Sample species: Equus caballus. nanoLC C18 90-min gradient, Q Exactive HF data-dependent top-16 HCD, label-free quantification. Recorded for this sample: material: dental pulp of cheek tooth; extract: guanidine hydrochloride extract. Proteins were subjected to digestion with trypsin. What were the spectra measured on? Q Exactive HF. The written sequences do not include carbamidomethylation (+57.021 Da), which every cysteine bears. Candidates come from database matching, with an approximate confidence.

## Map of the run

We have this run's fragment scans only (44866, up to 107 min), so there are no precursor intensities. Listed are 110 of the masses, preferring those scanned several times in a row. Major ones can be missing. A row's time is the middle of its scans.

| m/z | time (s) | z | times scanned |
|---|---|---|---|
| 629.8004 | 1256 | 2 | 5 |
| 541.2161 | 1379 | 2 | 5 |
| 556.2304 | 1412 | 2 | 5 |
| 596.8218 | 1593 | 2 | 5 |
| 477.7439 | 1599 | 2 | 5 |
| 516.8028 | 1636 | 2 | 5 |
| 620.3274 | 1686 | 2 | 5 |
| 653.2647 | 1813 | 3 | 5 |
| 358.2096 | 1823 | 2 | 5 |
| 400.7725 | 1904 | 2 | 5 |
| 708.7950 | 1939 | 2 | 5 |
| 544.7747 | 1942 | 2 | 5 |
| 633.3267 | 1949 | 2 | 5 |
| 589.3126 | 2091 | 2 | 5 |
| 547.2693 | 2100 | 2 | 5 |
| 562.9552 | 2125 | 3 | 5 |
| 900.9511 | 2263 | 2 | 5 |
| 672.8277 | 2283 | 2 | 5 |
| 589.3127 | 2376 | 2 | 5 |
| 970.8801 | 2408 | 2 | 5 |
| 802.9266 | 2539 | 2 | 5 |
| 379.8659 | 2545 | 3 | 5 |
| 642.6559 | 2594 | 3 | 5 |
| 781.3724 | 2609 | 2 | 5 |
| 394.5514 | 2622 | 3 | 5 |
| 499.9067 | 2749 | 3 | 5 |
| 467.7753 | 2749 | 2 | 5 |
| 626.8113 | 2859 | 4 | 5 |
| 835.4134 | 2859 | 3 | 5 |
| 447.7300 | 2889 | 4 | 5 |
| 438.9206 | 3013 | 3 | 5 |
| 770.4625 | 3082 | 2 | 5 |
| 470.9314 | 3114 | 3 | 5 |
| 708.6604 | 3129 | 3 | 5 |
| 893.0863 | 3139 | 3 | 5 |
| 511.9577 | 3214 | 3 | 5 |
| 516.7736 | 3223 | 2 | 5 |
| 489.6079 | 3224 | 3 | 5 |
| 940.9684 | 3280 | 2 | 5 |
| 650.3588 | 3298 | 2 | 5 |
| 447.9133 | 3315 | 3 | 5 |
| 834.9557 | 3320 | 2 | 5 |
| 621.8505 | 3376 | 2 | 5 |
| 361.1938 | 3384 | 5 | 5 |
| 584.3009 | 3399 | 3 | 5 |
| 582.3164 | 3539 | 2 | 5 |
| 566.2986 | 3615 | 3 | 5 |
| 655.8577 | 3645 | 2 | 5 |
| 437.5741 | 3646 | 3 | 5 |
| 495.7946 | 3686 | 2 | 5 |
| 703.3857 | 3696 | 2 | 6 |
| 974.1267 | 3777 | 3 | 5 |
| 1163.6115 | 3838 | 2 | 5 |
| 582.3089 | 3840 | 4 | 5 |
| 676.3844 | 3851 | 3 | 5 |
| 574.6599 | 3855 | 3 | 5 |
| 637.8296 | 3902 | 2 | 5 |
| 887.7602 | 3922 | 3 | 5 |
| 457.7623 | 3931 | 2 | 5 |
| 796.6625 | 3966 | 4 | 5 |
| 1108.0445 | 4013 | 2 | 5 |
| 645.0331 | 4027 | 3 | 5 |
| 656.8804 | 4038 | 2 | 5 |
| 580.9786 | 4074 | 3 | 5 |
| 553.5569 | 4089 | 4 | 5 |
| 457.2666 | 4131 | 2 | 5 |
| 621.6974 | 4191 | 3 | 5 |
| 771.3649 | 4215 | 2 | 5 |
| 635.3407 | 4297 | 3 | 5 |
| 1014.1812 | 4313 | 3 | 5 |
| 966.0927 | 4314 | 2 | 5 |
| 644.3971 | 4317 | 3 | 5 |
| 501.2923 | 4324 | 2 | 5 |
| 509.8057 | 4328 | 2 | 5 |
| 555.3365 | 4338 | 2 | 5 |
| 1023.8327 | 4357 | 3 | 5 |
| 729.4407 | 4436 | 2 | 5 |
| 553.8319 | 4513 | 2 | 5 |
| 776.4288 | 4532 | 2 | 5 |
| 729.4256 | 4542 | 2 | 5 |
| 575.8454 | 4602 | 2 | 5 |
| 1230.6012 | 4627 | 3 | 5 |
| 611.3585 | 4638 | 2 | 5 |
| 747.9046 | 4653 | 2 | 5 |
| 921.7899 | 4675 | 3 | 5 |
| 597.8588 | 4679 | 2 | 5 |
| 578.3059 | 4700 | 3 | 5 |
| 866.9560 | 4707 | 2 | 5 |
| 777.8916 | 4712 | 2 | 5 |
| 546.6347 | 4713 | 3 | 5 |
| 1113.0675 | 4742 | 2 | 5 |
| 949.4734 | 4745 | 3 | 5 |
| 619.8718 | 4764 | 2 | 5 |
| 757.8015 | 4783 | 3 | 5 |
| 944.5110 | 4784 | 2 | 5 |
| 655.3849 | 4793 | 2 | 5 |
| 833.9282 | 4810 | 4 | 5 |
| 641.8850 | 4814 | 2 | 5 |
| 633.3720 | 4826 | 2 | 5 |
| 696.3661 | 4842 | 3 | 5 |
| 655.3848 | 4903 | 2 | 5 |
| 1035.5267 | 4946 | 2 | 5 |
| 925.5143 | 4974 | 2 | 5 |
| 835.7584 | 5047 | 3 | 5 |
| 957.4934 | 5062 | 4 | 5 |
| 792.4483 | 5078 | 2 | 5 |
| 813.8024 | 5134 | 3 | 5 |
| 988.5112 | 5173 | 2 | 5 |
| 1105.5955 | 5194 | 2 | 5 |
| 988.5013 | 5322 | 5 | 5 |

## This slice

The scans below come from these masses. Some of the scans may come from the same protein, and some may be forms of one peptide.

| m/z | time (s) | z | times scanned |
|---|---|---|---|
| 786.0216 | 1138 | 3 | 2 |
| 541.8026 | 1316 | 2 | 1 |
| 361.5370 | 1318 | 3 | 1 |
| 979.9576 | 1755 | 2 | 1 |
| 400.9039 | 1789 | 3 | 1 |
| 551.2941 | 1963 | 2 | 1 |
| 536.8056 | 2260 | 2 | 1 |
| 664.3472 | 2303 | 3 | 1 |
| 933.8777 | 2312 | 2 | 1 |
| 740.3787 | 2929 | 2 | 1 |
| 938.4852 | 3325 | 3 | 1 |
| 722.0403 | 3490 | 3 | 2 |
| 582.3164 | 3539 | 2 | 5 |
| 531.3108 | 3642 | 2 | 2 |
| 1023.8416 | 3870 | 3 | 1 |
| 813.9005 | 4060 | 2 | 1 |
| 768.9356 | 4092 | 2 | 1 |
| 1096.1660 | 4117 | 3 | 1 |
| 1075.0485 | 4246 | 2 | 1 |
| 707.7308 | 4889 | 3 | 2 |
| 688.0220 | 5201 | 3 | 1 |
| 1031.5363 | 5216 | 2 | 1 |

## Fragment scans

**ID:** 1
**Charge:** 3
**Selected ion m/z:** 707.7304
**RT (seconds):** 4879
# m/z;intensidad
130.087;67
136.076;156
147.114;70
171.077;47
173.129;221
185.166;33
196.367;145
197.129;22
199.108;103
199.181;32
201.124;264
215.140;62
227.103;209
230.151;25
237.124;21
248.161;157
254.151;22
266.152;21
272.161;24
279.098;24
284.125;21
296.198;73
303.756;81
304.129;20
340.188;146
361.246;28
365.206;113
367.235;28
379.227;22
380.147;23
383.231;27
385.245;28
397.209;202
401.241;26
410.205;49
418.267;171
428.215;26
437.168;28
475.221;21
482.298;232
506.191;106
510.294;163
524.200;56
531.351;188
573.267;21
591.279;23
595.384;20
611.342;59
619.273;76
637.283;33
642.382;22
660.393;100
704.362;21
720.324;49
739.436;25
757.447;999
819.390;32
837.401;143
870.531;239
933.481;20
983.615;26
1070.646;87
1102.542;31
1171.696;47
Annotation: {"y1": 147.114, "y2": 248.161, "y3": 361.246, "y4": 418.267, "y5": 531.351, "y6": 660.393, "y7": 757.447, "y7++": 379.227, "y8": 870.531, "y9": 983.615, "y10": 1070.646, "y11": 1171.696, "b2": 201.124, "b4": 401.241, "b8": 837.401, "y1-NH3": 130.087, "y2-H2O": 230.151, "y6-H2O": 642.382, "y7-H2O": 739.436, "b3-H2O": 296.198, "b4-H2O": 383.231, "b7-H2O": 704.362, "b8-H2O": 819.390, "a2": 173.129, "internal LT-H2O": 197.129, "internal PE-CO": 199.108, "internal LT": 215.140, "internal PE": 227.103, "internal GIT-H2O": 254.151, "internal GIT": 272.161, "internal YD": 279.098, "internal LPE": 340.188, "internal TYD": 380.147, "internal LGIT": 385.245, "internal PELG": 397.209, "internal GTYD": 437.168, "internal PELGI": 510.294, "internal PELGIT": 611.342, "Y immonium": 136.076}
Best hit: LSISGTYDLTSILPELGITK
Match probability: 99%
Runners-up: none in contention
Protein: Alpha-1-antiproteinase 2 (P38029)

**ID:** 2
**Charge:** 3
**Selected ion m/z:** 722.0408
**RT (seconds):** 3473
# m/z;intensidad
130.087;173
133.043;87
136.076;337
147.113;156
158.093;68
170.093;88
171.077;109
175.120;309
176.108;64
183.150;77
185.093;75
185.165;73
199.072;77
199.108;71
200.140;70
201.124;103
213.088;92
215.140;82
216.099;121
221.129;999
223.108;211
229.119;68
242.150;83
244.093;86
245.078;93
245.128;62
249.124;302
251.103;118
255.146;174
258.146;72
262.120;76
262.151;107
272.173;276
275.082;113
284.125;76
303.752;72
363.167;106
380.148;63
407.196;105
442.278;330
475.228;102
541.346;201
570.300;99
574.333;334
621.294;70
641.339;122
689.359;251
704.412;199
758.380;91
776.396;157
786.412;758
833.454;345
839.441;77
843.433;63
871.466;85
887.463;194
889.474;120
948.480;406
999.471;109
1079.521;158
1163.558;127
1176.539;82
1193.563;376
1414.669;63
Annotation: {"y1": 175.120, "y2": 262.151, "y5": 574.333, "y6": 689.359, "y7": 786.412, "y8": 887.463, "b6": 776.396, "b7": 889.474, "b9": 1163.558, "y1-NH3": 158.093, "y2-NH3": 245.128, "b6-H2O": 758.380, "b7-H2O": 871.466, "a2": 249.124, "internal PDA": 284.125, "C(cam) immonium": 133.043}
Best hit: EFTRLEICNLTPDALQSR as its M+1 isotope
Match probability: 99%
Runners-up: none in contention
Protein: Calpain-1 catalytic subunit (CAPN1, A0A9L0T9Z7)

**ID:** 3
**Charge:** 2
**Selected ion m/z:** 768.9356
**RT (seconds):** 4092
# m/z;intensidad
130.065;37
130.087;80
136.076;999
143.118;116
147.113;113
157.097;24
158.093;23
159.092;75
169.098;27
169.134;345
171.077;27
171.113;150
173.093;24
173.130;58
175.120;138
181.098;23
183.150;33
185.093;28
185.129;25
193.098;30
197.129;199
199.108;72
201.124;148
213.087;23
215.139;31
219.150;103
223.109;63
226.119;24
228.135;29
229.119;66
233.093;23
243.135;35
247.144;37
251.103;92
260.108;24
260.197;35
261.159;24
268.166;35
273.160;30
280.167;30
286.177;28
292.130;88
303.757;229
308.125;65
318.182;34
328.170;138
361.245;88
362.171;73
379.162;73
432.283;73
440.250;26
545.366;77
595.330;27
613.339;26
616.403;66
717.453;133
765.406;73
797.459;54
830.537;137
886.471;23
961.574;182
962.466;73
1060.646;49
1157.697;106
Annotation: {"y1": 147.113, "y2": 260.197, "y3": 361.245, "y4": 432.283, "y5": 545.366, "y6": 616.403, "y7": 717.453, "y8": 830.537, "y9": 961.574, "y10": 1060.646, "y11": 1157.697, "b3": 292.130, "b4": 379.162, "y1-NH3": 130.087, "internal SP-CO": 157.097, "internal PV-CO": 169.134, "internal TA": 173.093, "internal SP": 185.093, "internal AL": 185.129, "internal PV": 197.129, "internal LT": 215.139, "internal YS-CO": 223.109, "internal YS-H2O": 233.093, "internal YS": 251.103, "internal LTA-H2O": 268.166, "internal LTA": 286.177, "internal GYS": 308.125, "internal PVM": 328.170, "internal PVMLTA": 613.339, "Y immonium": 136.076}
Best hit: AGYSPVMLTALATLK as its M+1 isotope
Match probability: 99%
Runners-up: none in contention
Protein: KN motif and ankyrin repeat domain-containing protein 2 (KANK2, A0A3Q2L1H9)

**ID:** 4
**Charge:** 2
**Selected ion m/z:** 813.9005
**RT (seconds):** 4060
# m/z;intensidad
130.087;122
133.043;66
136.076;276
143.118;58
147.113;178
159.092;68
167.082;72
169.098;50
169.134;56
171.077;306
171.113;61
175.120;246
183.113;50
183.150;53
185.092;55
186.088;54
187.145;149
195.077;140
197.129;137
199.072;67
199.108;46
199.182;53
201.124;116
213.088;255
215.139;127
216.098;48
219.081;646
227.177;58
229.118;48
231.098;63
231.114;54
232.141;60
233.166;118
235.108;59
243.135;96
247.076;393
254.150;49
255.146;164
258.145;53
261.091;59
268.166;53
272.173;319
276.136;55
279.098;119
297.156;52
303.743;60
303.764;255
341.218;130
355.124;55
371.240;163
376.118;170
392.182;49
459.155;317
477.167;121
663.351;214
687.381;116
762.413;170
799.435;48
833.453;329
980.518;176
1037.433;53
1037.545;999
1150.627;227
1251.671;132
Annotation: {"y1": 175.120, "y2": 272.173, "y3": 371.240, "y5": 663.351, "y6": 762.413, "y7": 833.453, "y8": 980.518, "y9": 1037.545, "y10": 1150.627, "y11": 1251.671, "b2": 247.076, "b3": 376.118, "b4": 477.167, "y2-NH3": 255.146, "b4-H2O": 459.155, "a2": 219.081, "internal IG-CO": 143.118, "internal VP-CO": 169.134, "internal IG": 171.113, "internal TI-CO": 187.145, "internal VP": 197.129, "internal EV-CO": 201.124, "internal ET-H2O": 213.088, "internal TI": 215.139, "internal EV": 229.118, "internal ET": 231.098, "internal ME": 261.091, "internal GFA": 276.136, "internal VYE": 392.182, "Y immonium": 136.076}
Best hit: DMETIGFAVYEVPR
Match probability: 99%
Runners-up: none in contention
Protein: Calpain-1 catalytic subunit (CAPN1, A0A9L0T9Z7)

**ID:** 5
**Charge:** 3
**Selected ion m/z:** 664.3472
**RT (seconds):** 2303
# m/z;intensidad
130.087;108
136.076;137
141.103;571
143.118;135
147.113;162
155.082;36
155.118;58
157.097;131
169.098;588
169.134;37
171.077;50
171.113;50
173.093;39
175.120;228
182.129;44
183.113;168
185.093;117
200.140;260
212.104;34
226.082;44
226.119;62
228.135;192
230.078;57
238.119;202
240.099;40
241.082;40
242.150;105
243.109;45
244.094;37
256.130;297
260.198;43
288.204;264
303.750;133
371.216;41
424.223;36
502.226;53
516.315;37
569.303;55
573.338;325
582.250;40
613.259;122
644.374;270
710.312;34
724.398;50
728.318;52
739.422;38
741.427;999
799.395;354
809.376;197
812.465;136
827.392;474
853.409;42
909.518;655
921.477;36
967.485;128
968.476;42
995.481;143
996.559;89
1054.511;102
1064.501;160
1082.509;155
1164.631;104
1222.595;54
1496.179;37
Annotation: {"y1": 175.120, "y2": 288.204, "y4": 516.315, "y5": 573.338, "y6": 644.374, "y7": 741.427, "y7++": 371.216, "y8": 812.465, "y9": 909.518, "y12": 1164.631, "b4": 502.226, "b6": 728.318, "b7": 827.392, "b9": 995.481, "b10": 1082.509, "y7-NH3": 724.398, "b2-H2O": 241.082, "b5-H2O": 613.259, "b6-H2O": 710.312, "b7-H2O": 809.376, "b10-H2O": 1064.501, "a7": 799.395, "a9": 967.485, "internal PA-CO": 141.103, "internal GV": 157.097, "internal PA": 169.098, "internal SP": 185.093, "internal PAG": 226.119, "internal AGV": 228.135, "internal PAS-H2O": 238.119, "internal PAS": 256.130, "internal PASPA": 424.223}
Best hit: EESREPVPASPAPAGVEIR
Match probability: 99%
Runners-up: none in contention
Protein: Dihydropyrimidinase like 3 (DPYSL3, A0A9L0SCI0)

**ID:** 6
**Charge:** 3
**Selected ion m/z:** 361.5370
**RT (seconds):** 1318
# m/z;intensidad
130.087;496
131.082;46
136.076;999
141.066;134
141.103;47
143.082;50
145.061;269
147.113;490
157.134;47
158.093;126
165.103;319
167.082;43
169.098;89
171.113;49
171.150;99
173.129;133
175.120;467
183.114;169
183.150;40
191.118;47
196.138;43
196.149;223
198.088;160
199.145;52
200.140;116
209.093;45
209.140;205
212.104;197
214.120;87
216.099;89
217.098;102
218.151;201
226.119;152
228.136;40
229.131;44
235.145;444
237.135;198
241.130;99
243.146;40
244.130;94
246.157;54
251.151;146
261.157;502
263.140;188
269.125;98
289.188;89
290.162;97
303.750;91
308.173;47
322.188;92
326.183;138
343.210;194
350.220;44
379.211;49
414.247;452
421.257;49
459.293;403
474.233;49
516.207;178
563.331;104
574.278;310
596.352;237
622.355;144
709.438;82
Annotation: {"y1": 147.113, "y2": 218.151, "y3": 289.188, "y5": 459.293, "y6": 596.352, "y7": 709.438, "b2": 145.061, "y1-NH3": 130.087, "y2-H2O": 200.140, "internal GGT-H2O": 198.088, "internal AAA": 214.120, "internal GGT": 216.099, "internal HVA": 308.173, "internal ALH": 322.188, "internal LHV": 350.220, "internal HVAA": 379.211, "internal ALHV": 421.257}
Best hit: SGGTALHVAAAK
Match probability: 99%
Runners-up: none in contention
Protein: Protein phosphatase 1 regulatory subunit (PPP1R12A, F6UWT0)

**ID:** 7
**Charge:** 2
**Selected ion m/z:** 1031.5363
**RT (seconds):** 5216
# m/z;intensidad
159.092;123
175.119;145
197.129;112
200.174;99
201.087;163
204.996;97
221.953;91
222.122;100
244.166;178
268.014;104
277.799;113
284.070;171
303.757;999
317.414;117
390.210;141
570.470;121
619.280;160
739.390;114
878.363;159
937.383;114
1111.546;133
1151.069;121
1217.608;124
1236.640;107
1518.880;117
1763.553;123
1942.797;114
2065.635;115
Annotation: {"y1": 175.119, "y3": 390.210, "y6": 619.280, "y9": 878.363, "y12": 1217.608, "b8-H2O": 739.390}
Best hit: SSVAAEVISLLLSGDGGDSQR as its M+1 isotope
Match probability: 90%
Runners-up: none in contention
Protein: Thrombomodulin (THBD, F6PNE7)

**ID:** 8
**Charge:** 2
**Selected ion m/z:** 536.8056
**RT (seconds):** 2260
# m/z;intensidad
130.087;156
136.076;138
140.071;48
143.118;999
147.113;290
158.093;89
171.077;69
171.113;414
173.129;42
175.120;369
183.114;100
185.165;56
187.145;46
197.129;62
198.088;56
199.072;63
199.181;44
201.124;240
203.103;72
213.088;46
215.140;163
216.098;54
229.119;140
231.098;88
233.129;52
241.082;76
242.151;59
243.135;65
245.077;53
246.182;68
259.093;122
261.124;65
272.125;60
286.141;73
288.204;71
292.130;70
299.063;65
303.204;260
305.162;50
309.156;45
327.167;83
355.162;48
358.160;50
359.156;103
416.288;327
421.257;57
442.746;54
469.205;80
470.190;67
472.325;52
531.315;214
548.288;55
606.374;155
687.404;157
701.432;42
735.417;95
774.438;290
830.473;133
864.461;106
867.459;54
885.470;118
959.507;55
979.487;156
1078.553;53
Annotation: {"y1": 175.120, "y2": 288.204, "y4": 472.325, "y6": 701.432, "y7": 830.473, "y8": 959.507, "b2": 243.135, "y1-NH3": 158.093, "a2": 215.140}
Best hit: LEETQALLR
Match probability: 90%
Runners-up: none in contention
Protein: Dynactin subunit 1 (DCTN1, A0A9L0T9N5)

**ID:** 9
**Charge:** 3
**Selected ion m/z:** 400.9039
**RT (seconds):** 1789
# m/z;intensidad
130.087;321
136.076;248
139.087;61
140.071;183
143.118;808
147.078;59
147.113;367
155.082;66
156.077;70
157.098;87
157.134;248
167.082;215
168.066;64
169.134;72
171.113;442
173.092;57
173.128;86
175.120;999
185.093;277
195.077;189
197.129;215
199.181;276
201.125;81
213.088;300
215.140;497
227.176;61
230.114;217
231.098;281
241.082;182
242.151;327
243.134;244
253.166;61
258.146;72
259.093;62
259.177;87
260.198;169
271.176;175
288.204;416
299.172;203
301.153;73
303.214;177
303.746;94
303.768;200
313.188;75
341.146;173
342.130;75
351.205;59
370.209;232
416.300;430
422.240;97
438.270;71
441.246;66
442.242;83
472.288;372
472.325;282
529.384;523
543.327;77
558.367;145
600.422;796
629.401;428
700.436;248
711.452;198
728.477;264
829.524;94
Relative to scan 8, this peptide measures about 128.09 Da heavier. Shared peaks include that scan's b2. Shifted by that mass: scan 8's y1 to 303.214 (y2 here), y2 to 416.300 (y3 here), y4 to 600.422 (y5 here), y6 to 829.524 (y7 here).
Annotation: {"y1": 147.113, "y2": 303.214, "y3": 416.300, "y4": 529.384, "y5": 600.422, "y6": 728.477, "y7": 829.524, "b2": 243.134, "y1-NH3": 130.087, "y6-NH3": 711.452, "a2": 215.140, "internal TQA": 301.153, "internal QAL": 313.188}
Best hit: LEETQALLRK
Match probability: 99%
Runners-up: none in contention
Protein: Dynactin subunit 1 (DCTN1, A0A9L0T9N5)

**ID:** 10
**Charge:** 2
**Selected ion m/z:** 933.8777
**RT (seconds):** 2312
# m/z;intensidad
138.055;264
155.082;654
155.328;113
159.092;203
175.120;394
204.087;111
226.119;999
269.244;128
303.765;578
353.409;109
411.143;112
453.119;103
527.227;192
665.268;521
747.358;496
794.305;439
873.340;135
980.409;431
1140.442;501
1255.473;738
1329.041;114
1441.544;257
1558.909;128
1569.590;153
Annotation: {"y1": 175.120, "y6": 665.268, "y7": 794.305, "y9": 980.409, "y10": 1140.442, "y11": 1255.473, "y12": 1441.544, "y14": 1569.590, "internal PG": 155.082, "internal APG": 226.119, "internal PGAWD": 527.227, "W immonium": 159.092}
Best hit: EAPGAWDCSVESGGCER
Match probability: 99%
Runners-up: none in contention
Protein: Thrombomodulin (THBD, F6PNE7)

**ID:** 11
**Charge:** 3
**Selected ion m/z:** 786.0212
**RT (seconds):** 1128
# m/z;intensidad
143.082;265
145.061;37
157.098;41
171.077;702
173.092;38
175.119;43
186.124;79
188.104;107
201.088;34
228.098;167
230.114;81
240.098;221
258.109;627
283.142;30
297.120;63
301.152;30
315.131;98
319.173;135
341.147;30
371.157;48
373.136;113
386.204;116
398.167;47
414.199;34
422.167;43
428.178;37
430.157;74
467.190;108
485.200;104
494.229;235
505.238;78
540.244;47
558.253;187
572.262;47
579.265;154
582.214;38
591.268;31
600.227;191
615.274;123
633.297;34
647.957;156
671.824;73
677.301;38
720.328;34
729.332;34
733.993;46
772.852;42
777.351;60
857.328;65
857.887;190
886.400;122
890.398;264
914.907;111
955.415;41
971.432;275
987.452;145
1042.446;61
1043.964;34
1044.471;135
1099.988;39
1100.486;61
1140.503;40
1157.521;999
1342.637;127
Annotation: {"y1": 175.119, "y17++": 890.398, "y21++": 1099.988, "b10": 1157.521, "b10++": 579.265, "b5-H2O": 558.253, "b10-NH3": 1140.503, "internal AGPG": 283.142, "internal PGDQ": 398.167, "y21++ iso1": 1100.486}
Best hit: RACTSPPCVQSPAGPGDQCPGR as its M+1 isotope
Match probability: 25%
Runners-up: none in contention
Protein: ADAMTS like 3 (ADAMTSL3, A0A9L0R7J2), if the peptide is right

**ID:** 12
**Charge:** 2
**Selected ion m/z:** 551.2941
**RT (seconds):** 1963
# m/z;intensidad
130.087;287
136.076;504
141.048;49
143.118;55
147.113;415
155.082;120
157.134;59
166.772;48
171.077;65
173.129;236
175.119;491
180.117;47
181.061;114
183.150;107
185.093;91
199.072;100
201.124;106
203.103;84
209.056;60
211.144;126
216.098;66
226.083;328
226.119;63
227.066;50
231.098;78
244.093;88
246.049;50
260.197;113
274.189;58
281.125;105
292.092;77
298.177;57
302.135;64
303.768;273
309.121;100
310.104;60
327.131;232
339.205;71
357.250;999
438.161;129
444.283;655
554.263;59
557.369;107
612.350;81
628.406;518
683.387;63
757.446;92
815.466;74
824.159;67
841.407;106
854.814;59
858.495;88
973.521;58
Annotation: {"y1": 147.113, "y2": 260.197, "y3": 357.250, "y4": 444.283, "y5": 557.369, "y6": 628.406, "y7": 757.446, "y8": 858.495, "b2": 244.093, "y1-NH3": 130.087, "b2-H2O": 226.083, "b2-NH3": 227.066, "b3-H2O": 327.131, "a2": 216.098, "internal IS-CO": 173.129, "internal PL-CO": 183.150, "internal SP": 185.093, "internal IS": 201.124, "internal TE-CO": 203.103, "internal PL": 211.144, "internal TE": 231.098, "internal ISP": 298.177, "internal TEA": 302.135}
Best hit: ENTEAISPLK
Match probability: 99%
Runners-up: none in contention
Protein: Actin-like protein 6A (K9K2R4)

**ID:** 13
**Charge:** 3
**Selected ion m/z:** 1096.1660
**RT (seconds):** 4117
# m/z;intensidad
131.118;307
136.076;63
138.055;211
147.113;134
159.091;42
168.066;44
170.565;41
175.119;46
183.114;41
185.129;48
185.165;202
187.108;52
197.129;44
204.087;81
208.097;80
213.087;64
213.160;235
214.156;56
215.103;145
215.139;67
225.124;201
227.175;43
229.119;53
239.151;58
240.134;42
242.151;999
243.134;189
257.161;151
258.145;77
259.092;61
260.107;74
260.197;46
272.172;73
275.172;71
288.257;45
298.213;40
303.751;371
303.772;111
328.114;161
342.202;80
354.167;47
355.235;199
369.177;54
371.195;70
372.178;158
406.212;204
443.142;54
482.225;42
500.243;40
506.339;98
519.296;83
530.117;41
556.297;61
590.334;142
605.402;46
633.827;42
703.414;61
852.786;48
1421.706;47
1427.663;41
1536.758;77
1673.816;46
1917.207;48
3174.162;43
Annotation: {"y1": 147.113, "y2": 275.172, "y3": 406.212, "y4": 519.296, "y5": 590.334, "y6": 703.414, "b2": 242.151, "b3": 355.235, "y2-H2O": 257.161, "y2-NH3": 258.145, "b2-NH3": 225.124, "a2": 214.156, "internal LAL": 298.213, "internal PDD": 328.114, "internal LEE-H2O": 354.167, "internal QLE": 371.195, "internal LEE": 372.178, "internal DDPD": 443.142, "Y immonium": 136.076}
Best hit: IQLEEPDDPDDDYGGRESGCSFVLALMQK as its M+2 isotope
Match probability: 90%
Runners-up: none in contention
Protein: Calpain-1 catalytic subunit (CAPN1, A0A9L0T9Z7)

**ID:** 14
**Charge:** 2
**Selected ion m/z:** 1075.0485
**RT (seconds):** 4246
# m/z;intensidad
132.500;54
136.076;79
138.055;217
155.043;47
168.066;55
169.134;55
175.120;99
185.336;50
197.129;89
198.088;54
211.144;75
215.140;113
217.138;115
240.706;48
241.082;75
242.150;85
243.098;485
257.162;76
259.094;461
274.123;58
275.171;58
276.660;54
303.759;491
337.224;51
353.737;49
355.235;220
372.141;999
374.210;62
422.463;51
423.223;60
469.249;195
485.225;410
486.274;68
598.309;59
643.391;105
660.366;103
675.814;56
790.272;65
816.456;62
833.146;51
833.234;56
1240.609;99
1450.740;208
Annotation: {"y2": 275.171, "y6": 660.366, "y8": 816.456, "y11": 1240.609, "y13": 1450.740, "b2": 243.098, "b3": 372.141, "b4": 485.225, "b5": 598.309, "y2-H2O": 257.162, "internal IT-H2O": 197.129, "internal PI": 211.144, "internal IT": 215.140, "internal EE-H2O": 241.082, "internal EE": 259.094, "internal PIY": 374.210, "Y immonium": 136.076}
Best hit: [Acetyl]-AEEIITPIYCTGVSAQVQK
Match probability: 99%
Runners-up: none in contention
Protein: Calpain-1 catalytic subunit (CAPN1, A0A9L0T9Z7)

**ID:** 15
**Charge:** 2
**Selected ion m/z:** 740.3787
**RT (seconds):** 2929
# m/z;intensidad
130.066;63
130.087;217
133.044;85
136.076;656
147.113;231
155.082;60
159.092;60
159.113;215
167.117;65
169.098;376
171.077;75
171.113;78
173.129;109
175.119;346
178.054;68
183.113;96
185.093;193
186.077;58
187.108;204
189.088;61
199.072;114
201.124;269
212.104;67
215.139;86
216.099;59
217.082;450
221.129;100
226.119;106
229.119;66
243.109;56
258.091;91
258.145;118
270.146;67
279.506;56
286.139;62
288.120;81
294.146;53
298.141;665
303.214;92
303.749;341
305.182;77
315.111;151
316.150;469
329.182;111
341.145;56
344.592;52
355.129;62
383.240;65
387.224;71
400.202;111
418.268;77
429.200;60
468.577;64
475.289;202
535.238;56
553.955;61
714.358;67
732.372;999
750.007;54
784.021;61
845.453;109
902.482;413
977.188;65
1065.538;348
Annotation: {"y1": 147.113, "y3": 305.182, "y4": 418.268, "y5": 475.289, "y7": 732.372, "y9": 902.482, "y10": 1065.538, "b2": 187.108, "b3": 316.150, "b8": 845.453, "y1-NH3": 130.087, "y7-H2O": 714.358, "b2-H2O": 169.098, "b3-H2O": 298.141, "a2": 159.113, "internal GL": 171.113, "internal SE-CO": 189.088, "internal SE-H2O": 199.072, "internal EV-CO": 201.124, "internal SE": 217.082, "internal EV": 229.119, "internal PC": 258.091, "internal PCG": 315.111, "internal GIGT": 329.182, "C(cam) immonium": 133.044, "Y immonium": 136.076}
Best hit: VSEVYGLPCGIGTK
Match probability: 99%
Runners-up: none in contention
Protein: Solute carrier family 23 member 2 (LOC100067491, A0A3Q2ICW3)

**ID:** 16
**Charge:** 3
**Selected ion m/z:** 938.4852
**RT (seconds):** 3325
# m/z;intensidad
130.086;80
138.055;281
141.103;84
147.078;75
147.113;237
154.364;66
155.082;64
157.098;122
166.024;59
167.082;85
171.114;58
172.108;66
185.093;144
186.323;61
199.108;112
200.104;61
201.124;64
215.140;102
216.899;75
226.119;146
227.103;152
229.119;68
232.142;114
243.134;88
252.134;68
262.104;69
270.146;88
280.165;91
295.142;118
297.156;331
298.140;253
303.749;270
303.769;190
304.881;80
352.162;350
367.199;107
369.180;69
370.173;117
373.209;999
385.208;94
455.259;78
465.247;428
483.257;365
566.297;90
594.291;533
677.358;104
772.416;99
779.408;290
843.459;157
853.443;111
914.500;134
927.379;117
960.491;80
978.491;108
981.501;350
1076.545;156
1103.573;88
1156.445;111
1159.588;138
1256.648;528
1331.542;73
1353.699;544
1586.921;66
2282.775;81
Annotation: {"y1": 147.113, "y3": 373.209, "y7": 772.416, "y8": 843.459, "y9": 914.500, "y12": 1159.588, "y13": 1256.648, "y14": 1353.699, "y14++": 677.358, "b5": 370.173, "b6": 483.257, "b9": 779.408, "b12": 1076.545, "y1-NH3": 130.086, "y20-H2O++": 960.491, "b4-H2O": 295.142, "b5-H2O": 352.162, "b6-H2O": 465.247, "a6": 455.259, "internal GP": 155.082, "internal PS-CO": 157.098, "internal PS-H2O": 167.082, "internal GL": 171.114, "internal QA-CO": 172.108, "internal PS": 185.093, "internal EP-CO": 199.108, "internal QA": 200.104, "internal SL": 201.124, "internal PQ": 226.119, "internal EP": 227.103, "internal PPG": 252.134, "internal PQA": 297.156, "internal PAE": 298.140, "internal APAE": 369.180, "internal PSLS": 385.208, "internal PQAPAE": 594.291}
Best hit: SGPAGLPQAPAEPSLSPPGSTAASLAQPEK
Match probability: 90%
Runners-up: none in contention
Protein: KN motif and ankyrin repeat domain-containing protein 2 (KANK2, A0A3Q2L1H9)

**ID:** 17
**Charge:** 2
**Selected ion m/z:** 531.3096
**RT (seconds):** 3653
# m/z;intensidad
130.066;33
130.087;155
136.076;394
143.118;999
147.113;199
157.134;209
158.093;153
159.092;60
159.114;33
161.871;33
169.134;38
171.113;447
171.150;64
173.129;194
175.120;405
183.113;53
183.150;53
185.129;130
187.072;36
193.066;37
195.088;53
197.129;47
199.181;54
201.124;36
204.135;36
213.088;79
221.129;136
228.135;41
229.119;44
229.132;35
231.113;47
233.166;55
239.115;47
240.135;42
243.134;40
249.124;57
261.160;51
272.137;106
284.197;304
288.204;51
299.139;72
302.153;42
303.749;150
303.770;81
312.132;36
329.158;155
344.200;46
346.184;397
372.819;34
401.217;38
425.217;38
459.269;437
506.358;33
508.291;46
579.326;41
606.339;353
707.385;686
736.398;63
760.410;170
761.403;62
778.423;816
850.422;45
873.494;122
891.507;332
Annotation: {"y1": 175.120, "y3": 346.184, "y4": 459.269, "y5": 606.339, "y6": 707.385, "y7": 778.423, "y8": 891.507, "b2": 171.113, "b3": 284.197, "y1-NH3": 158.093, "y2-NH3": 272.137, "y3-NH3": 329.158, "y7-H2O": 760.410, "y7-NH3": 761.403, "y8-H2O": 873.494, "a2": 143.118, "internal LA-CO": 157.134, "internal LA": 185.129, "internal TF-CO": 221.129, "internal TF-H2O": 231.113, "internal FL-CO": 233.166, "internal TF": 249.124, "internal FL": 261.160}
Best hit: GILATFLGNR
Match probability: 99%
Runners-up: none in contention
Protein: a variant or close relative of Alpha-1-antiproteinase 2 (P38029)

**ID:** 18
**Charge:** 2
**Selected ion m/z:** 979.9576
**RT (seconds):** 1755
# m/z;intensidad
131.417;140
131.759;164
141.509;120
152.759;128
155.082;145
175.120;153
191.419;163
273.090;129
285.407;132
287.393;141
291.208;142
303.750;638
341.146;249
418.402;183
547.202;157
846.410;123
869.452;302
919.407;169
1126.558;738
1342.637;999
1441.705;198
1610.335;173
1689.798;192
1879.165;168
Annotation: {"y1": 175.120, "y10": 869.452, "y13": 1126.558, "y15": 1342.637, "y16": 1441.705, "b4-NH3": 341.146, "internal GP": 155.082}
Best hit: QAASCVSEGAEGAGGPQAGVR
Match probability: 90%
Runners-up: none in contention
Protein: KN motif and ankyrin repeat domain-containing protein 2 (KANK2, A0A3Q2L1H9)

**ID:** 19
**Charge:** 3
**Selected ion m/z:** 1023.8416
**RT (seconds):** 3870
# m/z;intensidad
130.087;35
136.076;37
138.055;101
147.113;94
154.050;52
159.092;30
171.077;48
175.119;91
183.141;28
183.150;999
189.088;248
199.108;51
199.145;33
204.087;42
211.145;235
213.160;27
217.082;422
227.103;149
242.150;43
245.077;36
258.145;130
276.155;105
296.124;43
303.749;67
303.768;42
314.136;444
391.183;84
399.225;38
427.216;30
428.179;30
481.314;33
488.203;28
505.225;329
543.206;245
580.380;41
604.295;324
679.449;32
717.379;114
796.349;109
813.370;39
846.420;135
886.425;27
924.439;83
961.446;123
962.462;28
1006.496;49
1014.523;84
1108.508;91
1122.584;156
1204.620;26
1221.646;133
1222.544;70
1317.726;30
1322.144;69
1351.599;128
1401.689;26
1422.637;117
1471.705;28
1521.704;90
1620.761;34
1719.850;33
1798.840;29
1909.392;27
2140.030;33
Annotation: {"y1": 147.113, "y2": 276.155, "y3": 391.183, "y4": 505.225, "y5": 604.295, "y6": 717.379, "y7": 846.420, "y8": 961.446, "y9": 1108.508, "y11": 1351.599, "y12": 1422.637, "y13": 1521.704, "y14": 1620.761, "y15": 1719.850, "y24++": 1322.144, "b2": 217.082, "b3": 314.136, "b4": 427.216, "b12": 1222.544, "y1-NH3": 130.087, "y2-H2O": 258.145, "y4-NH3": 488.203, "b3-H2O": 296.124, "a2": 189.088, "a4": 399.225, "internal PI-CO": 183.150, "internal EP-CO": 199.108, "internal VV": 199.145, "internal PI": 211.145, "internal IV": 213.160, "internal EP": 227.103, "internal DE": 245.077, "internal PESN": 428.179, "internal PESND": 543.206}
Best hit: SEPIPESNDGPVKVVVAENFDEIVNDEK
Match probability: 99%
Runners-up: none in contention
Protein: Protein disulfide-isomerase (K9K2E5)

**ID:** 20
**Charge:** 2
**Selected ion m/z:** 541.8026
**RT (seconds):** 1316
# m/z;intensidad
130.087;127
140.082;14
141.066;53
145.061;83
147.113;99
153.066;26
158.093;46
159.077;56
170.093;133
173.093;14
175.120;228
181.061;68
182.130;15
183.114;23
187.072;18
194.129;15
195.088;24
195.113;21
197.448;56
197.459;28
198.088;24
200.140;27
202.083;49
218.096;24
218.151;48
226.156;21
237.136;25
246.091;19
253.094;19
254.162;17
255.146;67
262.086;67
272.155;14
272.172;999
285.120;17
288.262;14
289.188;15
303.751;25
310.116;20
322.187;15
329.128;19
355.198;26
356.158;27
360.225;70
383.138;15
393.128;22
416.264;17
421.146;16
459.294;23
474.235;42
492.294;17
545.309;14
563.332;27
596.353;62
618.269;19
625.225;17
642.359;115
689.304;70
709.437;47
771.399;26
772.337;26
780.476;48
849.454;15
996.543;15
Same neutral mass as scan 6, in a different charge state and at about the same time. Recurring here: that scan's b2, y1, y2, y3, y5, y6 and y7.
Annotation: {"y1": 147.113, "y2": 218.151, "y3": 289.188, "y4": 360.225, "y5": 459.294, "y6": 596.353, "y7": 709.437, "y8": 780.476, "b2": 145.061, "b3": 202.083, "y1-NH3": 130.087, "y2-H2O": 200.140, "b4-H2O": 285.120, "b5-H2O": 356.158, "internal ALH": 322.187}
Best hit: SGGTALHVAAAK
Match probability: 99%
Runners-up: none in contention
Protein: Protein phosphatase 1 regulatory subunit (PPP1R12A, F6UWT0)

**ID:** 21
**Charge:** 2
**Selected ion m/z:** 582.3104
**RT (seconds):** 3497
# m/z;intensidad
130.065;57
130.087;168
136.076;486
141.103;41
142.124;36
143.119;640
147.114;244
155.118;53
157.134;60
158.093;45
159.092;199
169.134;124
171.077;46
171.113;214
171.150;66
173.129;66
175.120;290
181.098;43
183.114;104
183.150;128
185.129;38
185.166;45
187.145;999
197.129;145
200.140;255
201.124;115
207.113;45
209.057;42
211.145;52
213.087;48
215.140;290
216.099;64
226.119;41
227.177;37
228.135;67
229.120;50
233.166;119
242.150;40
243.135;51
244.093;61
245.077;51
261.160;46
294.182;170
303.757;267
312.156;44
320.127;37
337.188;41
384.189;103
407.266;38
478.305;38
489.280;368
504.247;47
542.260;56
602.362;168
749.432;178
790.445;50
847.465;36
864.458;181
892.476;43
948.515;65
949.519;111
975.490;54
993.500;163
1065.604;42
Annotation: {"y1": 175.120, "y5": 489.280, "y6": 602.362, "y7": 749.432, "y8": 864.458, "y9": 993.500, "b2": 171.113, "y1-NH3": 158.093, "y9-H2O": 975.490, "a2": 143.119}
Best hit: AVEDFLGSLGR
Match probability: 99%
Runners-up: none in contention
Protein: Presequence protease, mitochondrial (PITRM1, A0A9L0SK33)

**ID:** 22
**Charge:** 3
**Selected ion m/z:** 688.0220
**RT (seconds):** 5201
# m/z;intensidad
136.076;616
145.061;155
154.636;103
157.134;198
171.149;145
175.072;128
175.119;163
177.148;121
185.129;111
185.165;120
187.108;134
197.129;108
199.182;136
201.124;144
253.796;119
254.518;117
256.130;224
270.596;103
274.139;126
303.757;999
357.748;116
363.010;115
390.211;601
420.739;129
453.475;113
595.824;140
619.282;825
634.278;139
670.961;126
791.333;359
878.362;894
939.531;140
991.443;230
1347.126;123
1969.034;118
Annotation: {"y1": 175.119, "y3": 390.211, "y6": 619.282, "y8": 791.333, "y9": 878.362, "y10": 991.443, "b2": 175.072, "b3": 274.139, "b3-H2O": 256.130, "internal SG": 145.061, "internal SV": 187.108, "internal IS": 201.124}
Best hit: SSVAAEVISLLLSGDGGDSQR as its M+1 isotope
Match probability: 90%
Runners-up: none in contention
Protein: Thrombomodulin (THBD, F6PNE7)

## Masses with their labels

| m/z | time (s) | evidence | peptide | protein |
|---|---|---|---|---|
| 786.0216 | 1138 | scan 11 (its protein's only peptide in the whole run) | RACTSPPCVQSPAGPGDQCPGR as its M+1 isotope (only a guess) | ADAMTSL3, if the peptide is right (rests on one peptide) |
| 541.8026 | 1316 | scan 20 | SGGTALHVAAAK | PPP1R12A |
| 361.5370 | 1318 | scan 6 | SGGTALHVAAAK | PPP1R12A |
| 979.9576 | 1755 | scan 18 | QAASCVSEGAEGAGGPQAGVR | KANK2 |
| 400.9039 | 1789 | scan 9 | LEETQALLRK | DCTN1 |
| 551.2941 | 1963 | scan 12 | ENTEAISPLK | Actin-like protein 6A (K9K2R4) |
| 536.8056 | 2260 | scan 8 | LEETQALLR | DCTN1 |
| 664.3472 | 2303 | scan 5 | EESREPVPASPAPAGVEIR | DPYSL3 |
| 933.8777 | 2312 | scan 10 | EAPGAWDCSVESGGCER | THBD |
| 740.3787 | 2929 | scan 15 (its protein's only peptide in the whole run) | VSEVYGLPCGIGTK | Solute carrier family 23 member 2 (A0A3Q2ICW3) (rests on one peptide) |
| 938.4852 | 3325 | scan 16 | SGPAGLPQAPAEPSLSPPGSTAASLAQPEK | KANK2 |
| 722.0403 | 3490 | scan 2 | EFTRLEICNLTPDALQSR as its M+1 isotope | CAPN1 |
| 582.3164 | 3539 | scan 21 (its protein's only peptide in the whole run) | AVEDFLGSLGR | PITRM1 (rests on one peptide) |
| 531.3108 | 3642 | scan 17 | GILATFLGNR | a variant or close relative of Alpha-1-antiproteinase 2 (P38029) |
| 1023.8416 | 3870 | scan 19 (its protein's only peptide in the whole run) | SEPIPESNDGPVKVVVAENFDEIVNDEK | Protein disulfide-isomerase (K9K2E5) (rests on one peptide) |
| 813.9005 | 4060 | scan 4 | DMETIGFAVYEVPR | CAPN1 |
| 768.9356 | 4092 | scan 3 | AGYSPVMLTALATLK as its M+1 isotope | KANK2 |
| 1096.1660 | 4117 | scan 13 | IQLEEPDDPDDDYGGRESGCSFVLALMQK as its M+2 isotope | CAPN1 |
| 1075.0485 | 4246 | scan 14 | [Acetyl]-AEEIITPIYCTGVSAQVQK | CAPN1 |
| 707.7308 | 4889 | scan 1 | LSISGTYDLTSILPELGITK | Alpha-1-antiproteinase 2 (P38029) |
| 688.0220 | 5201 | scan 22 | SSVAAEVISLLLSGDGGDSQR as its M+1 isotope | THBD |
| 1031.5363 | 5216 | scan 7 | SSVAAEVISLLLSGDGGDSQR as its M+1 isotope | THBD |

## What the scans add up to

- Scans 1 and 17: 2 peptides of Alpha-1-antiproteinase 2 (P38029) or of its close relatives.
- Scans 2, 4, 13 and 14: 4 peptides of Calpain-1 catalytic subunit (CAPN1, A0A9L0T9Z7). These scans cover residues 16-34, 358-375, 413-441 and 452-465 of its 729 residues.
- Scans 3, 16 and 18: 3 peptides of KN motif and ankyrin repeat domain-containing protein 2 (KANK2, A0A3Q2L1H9). These scans cover residues 377-406, 424-444 and 664-678 of its 815 residues.
- Scans 7, 10 and 22: 2 peptides of Thrombomodulin (THBD, F6PNE7). These scans cover residues 64-84 and 236-252 of its 574 residues.
- Scans 8 and 9: 2 peptides of Dynactin subunit 1 (DCTN1, A0A9L0T9N5). These scans cover residues 998-1007 of its 1281 residues.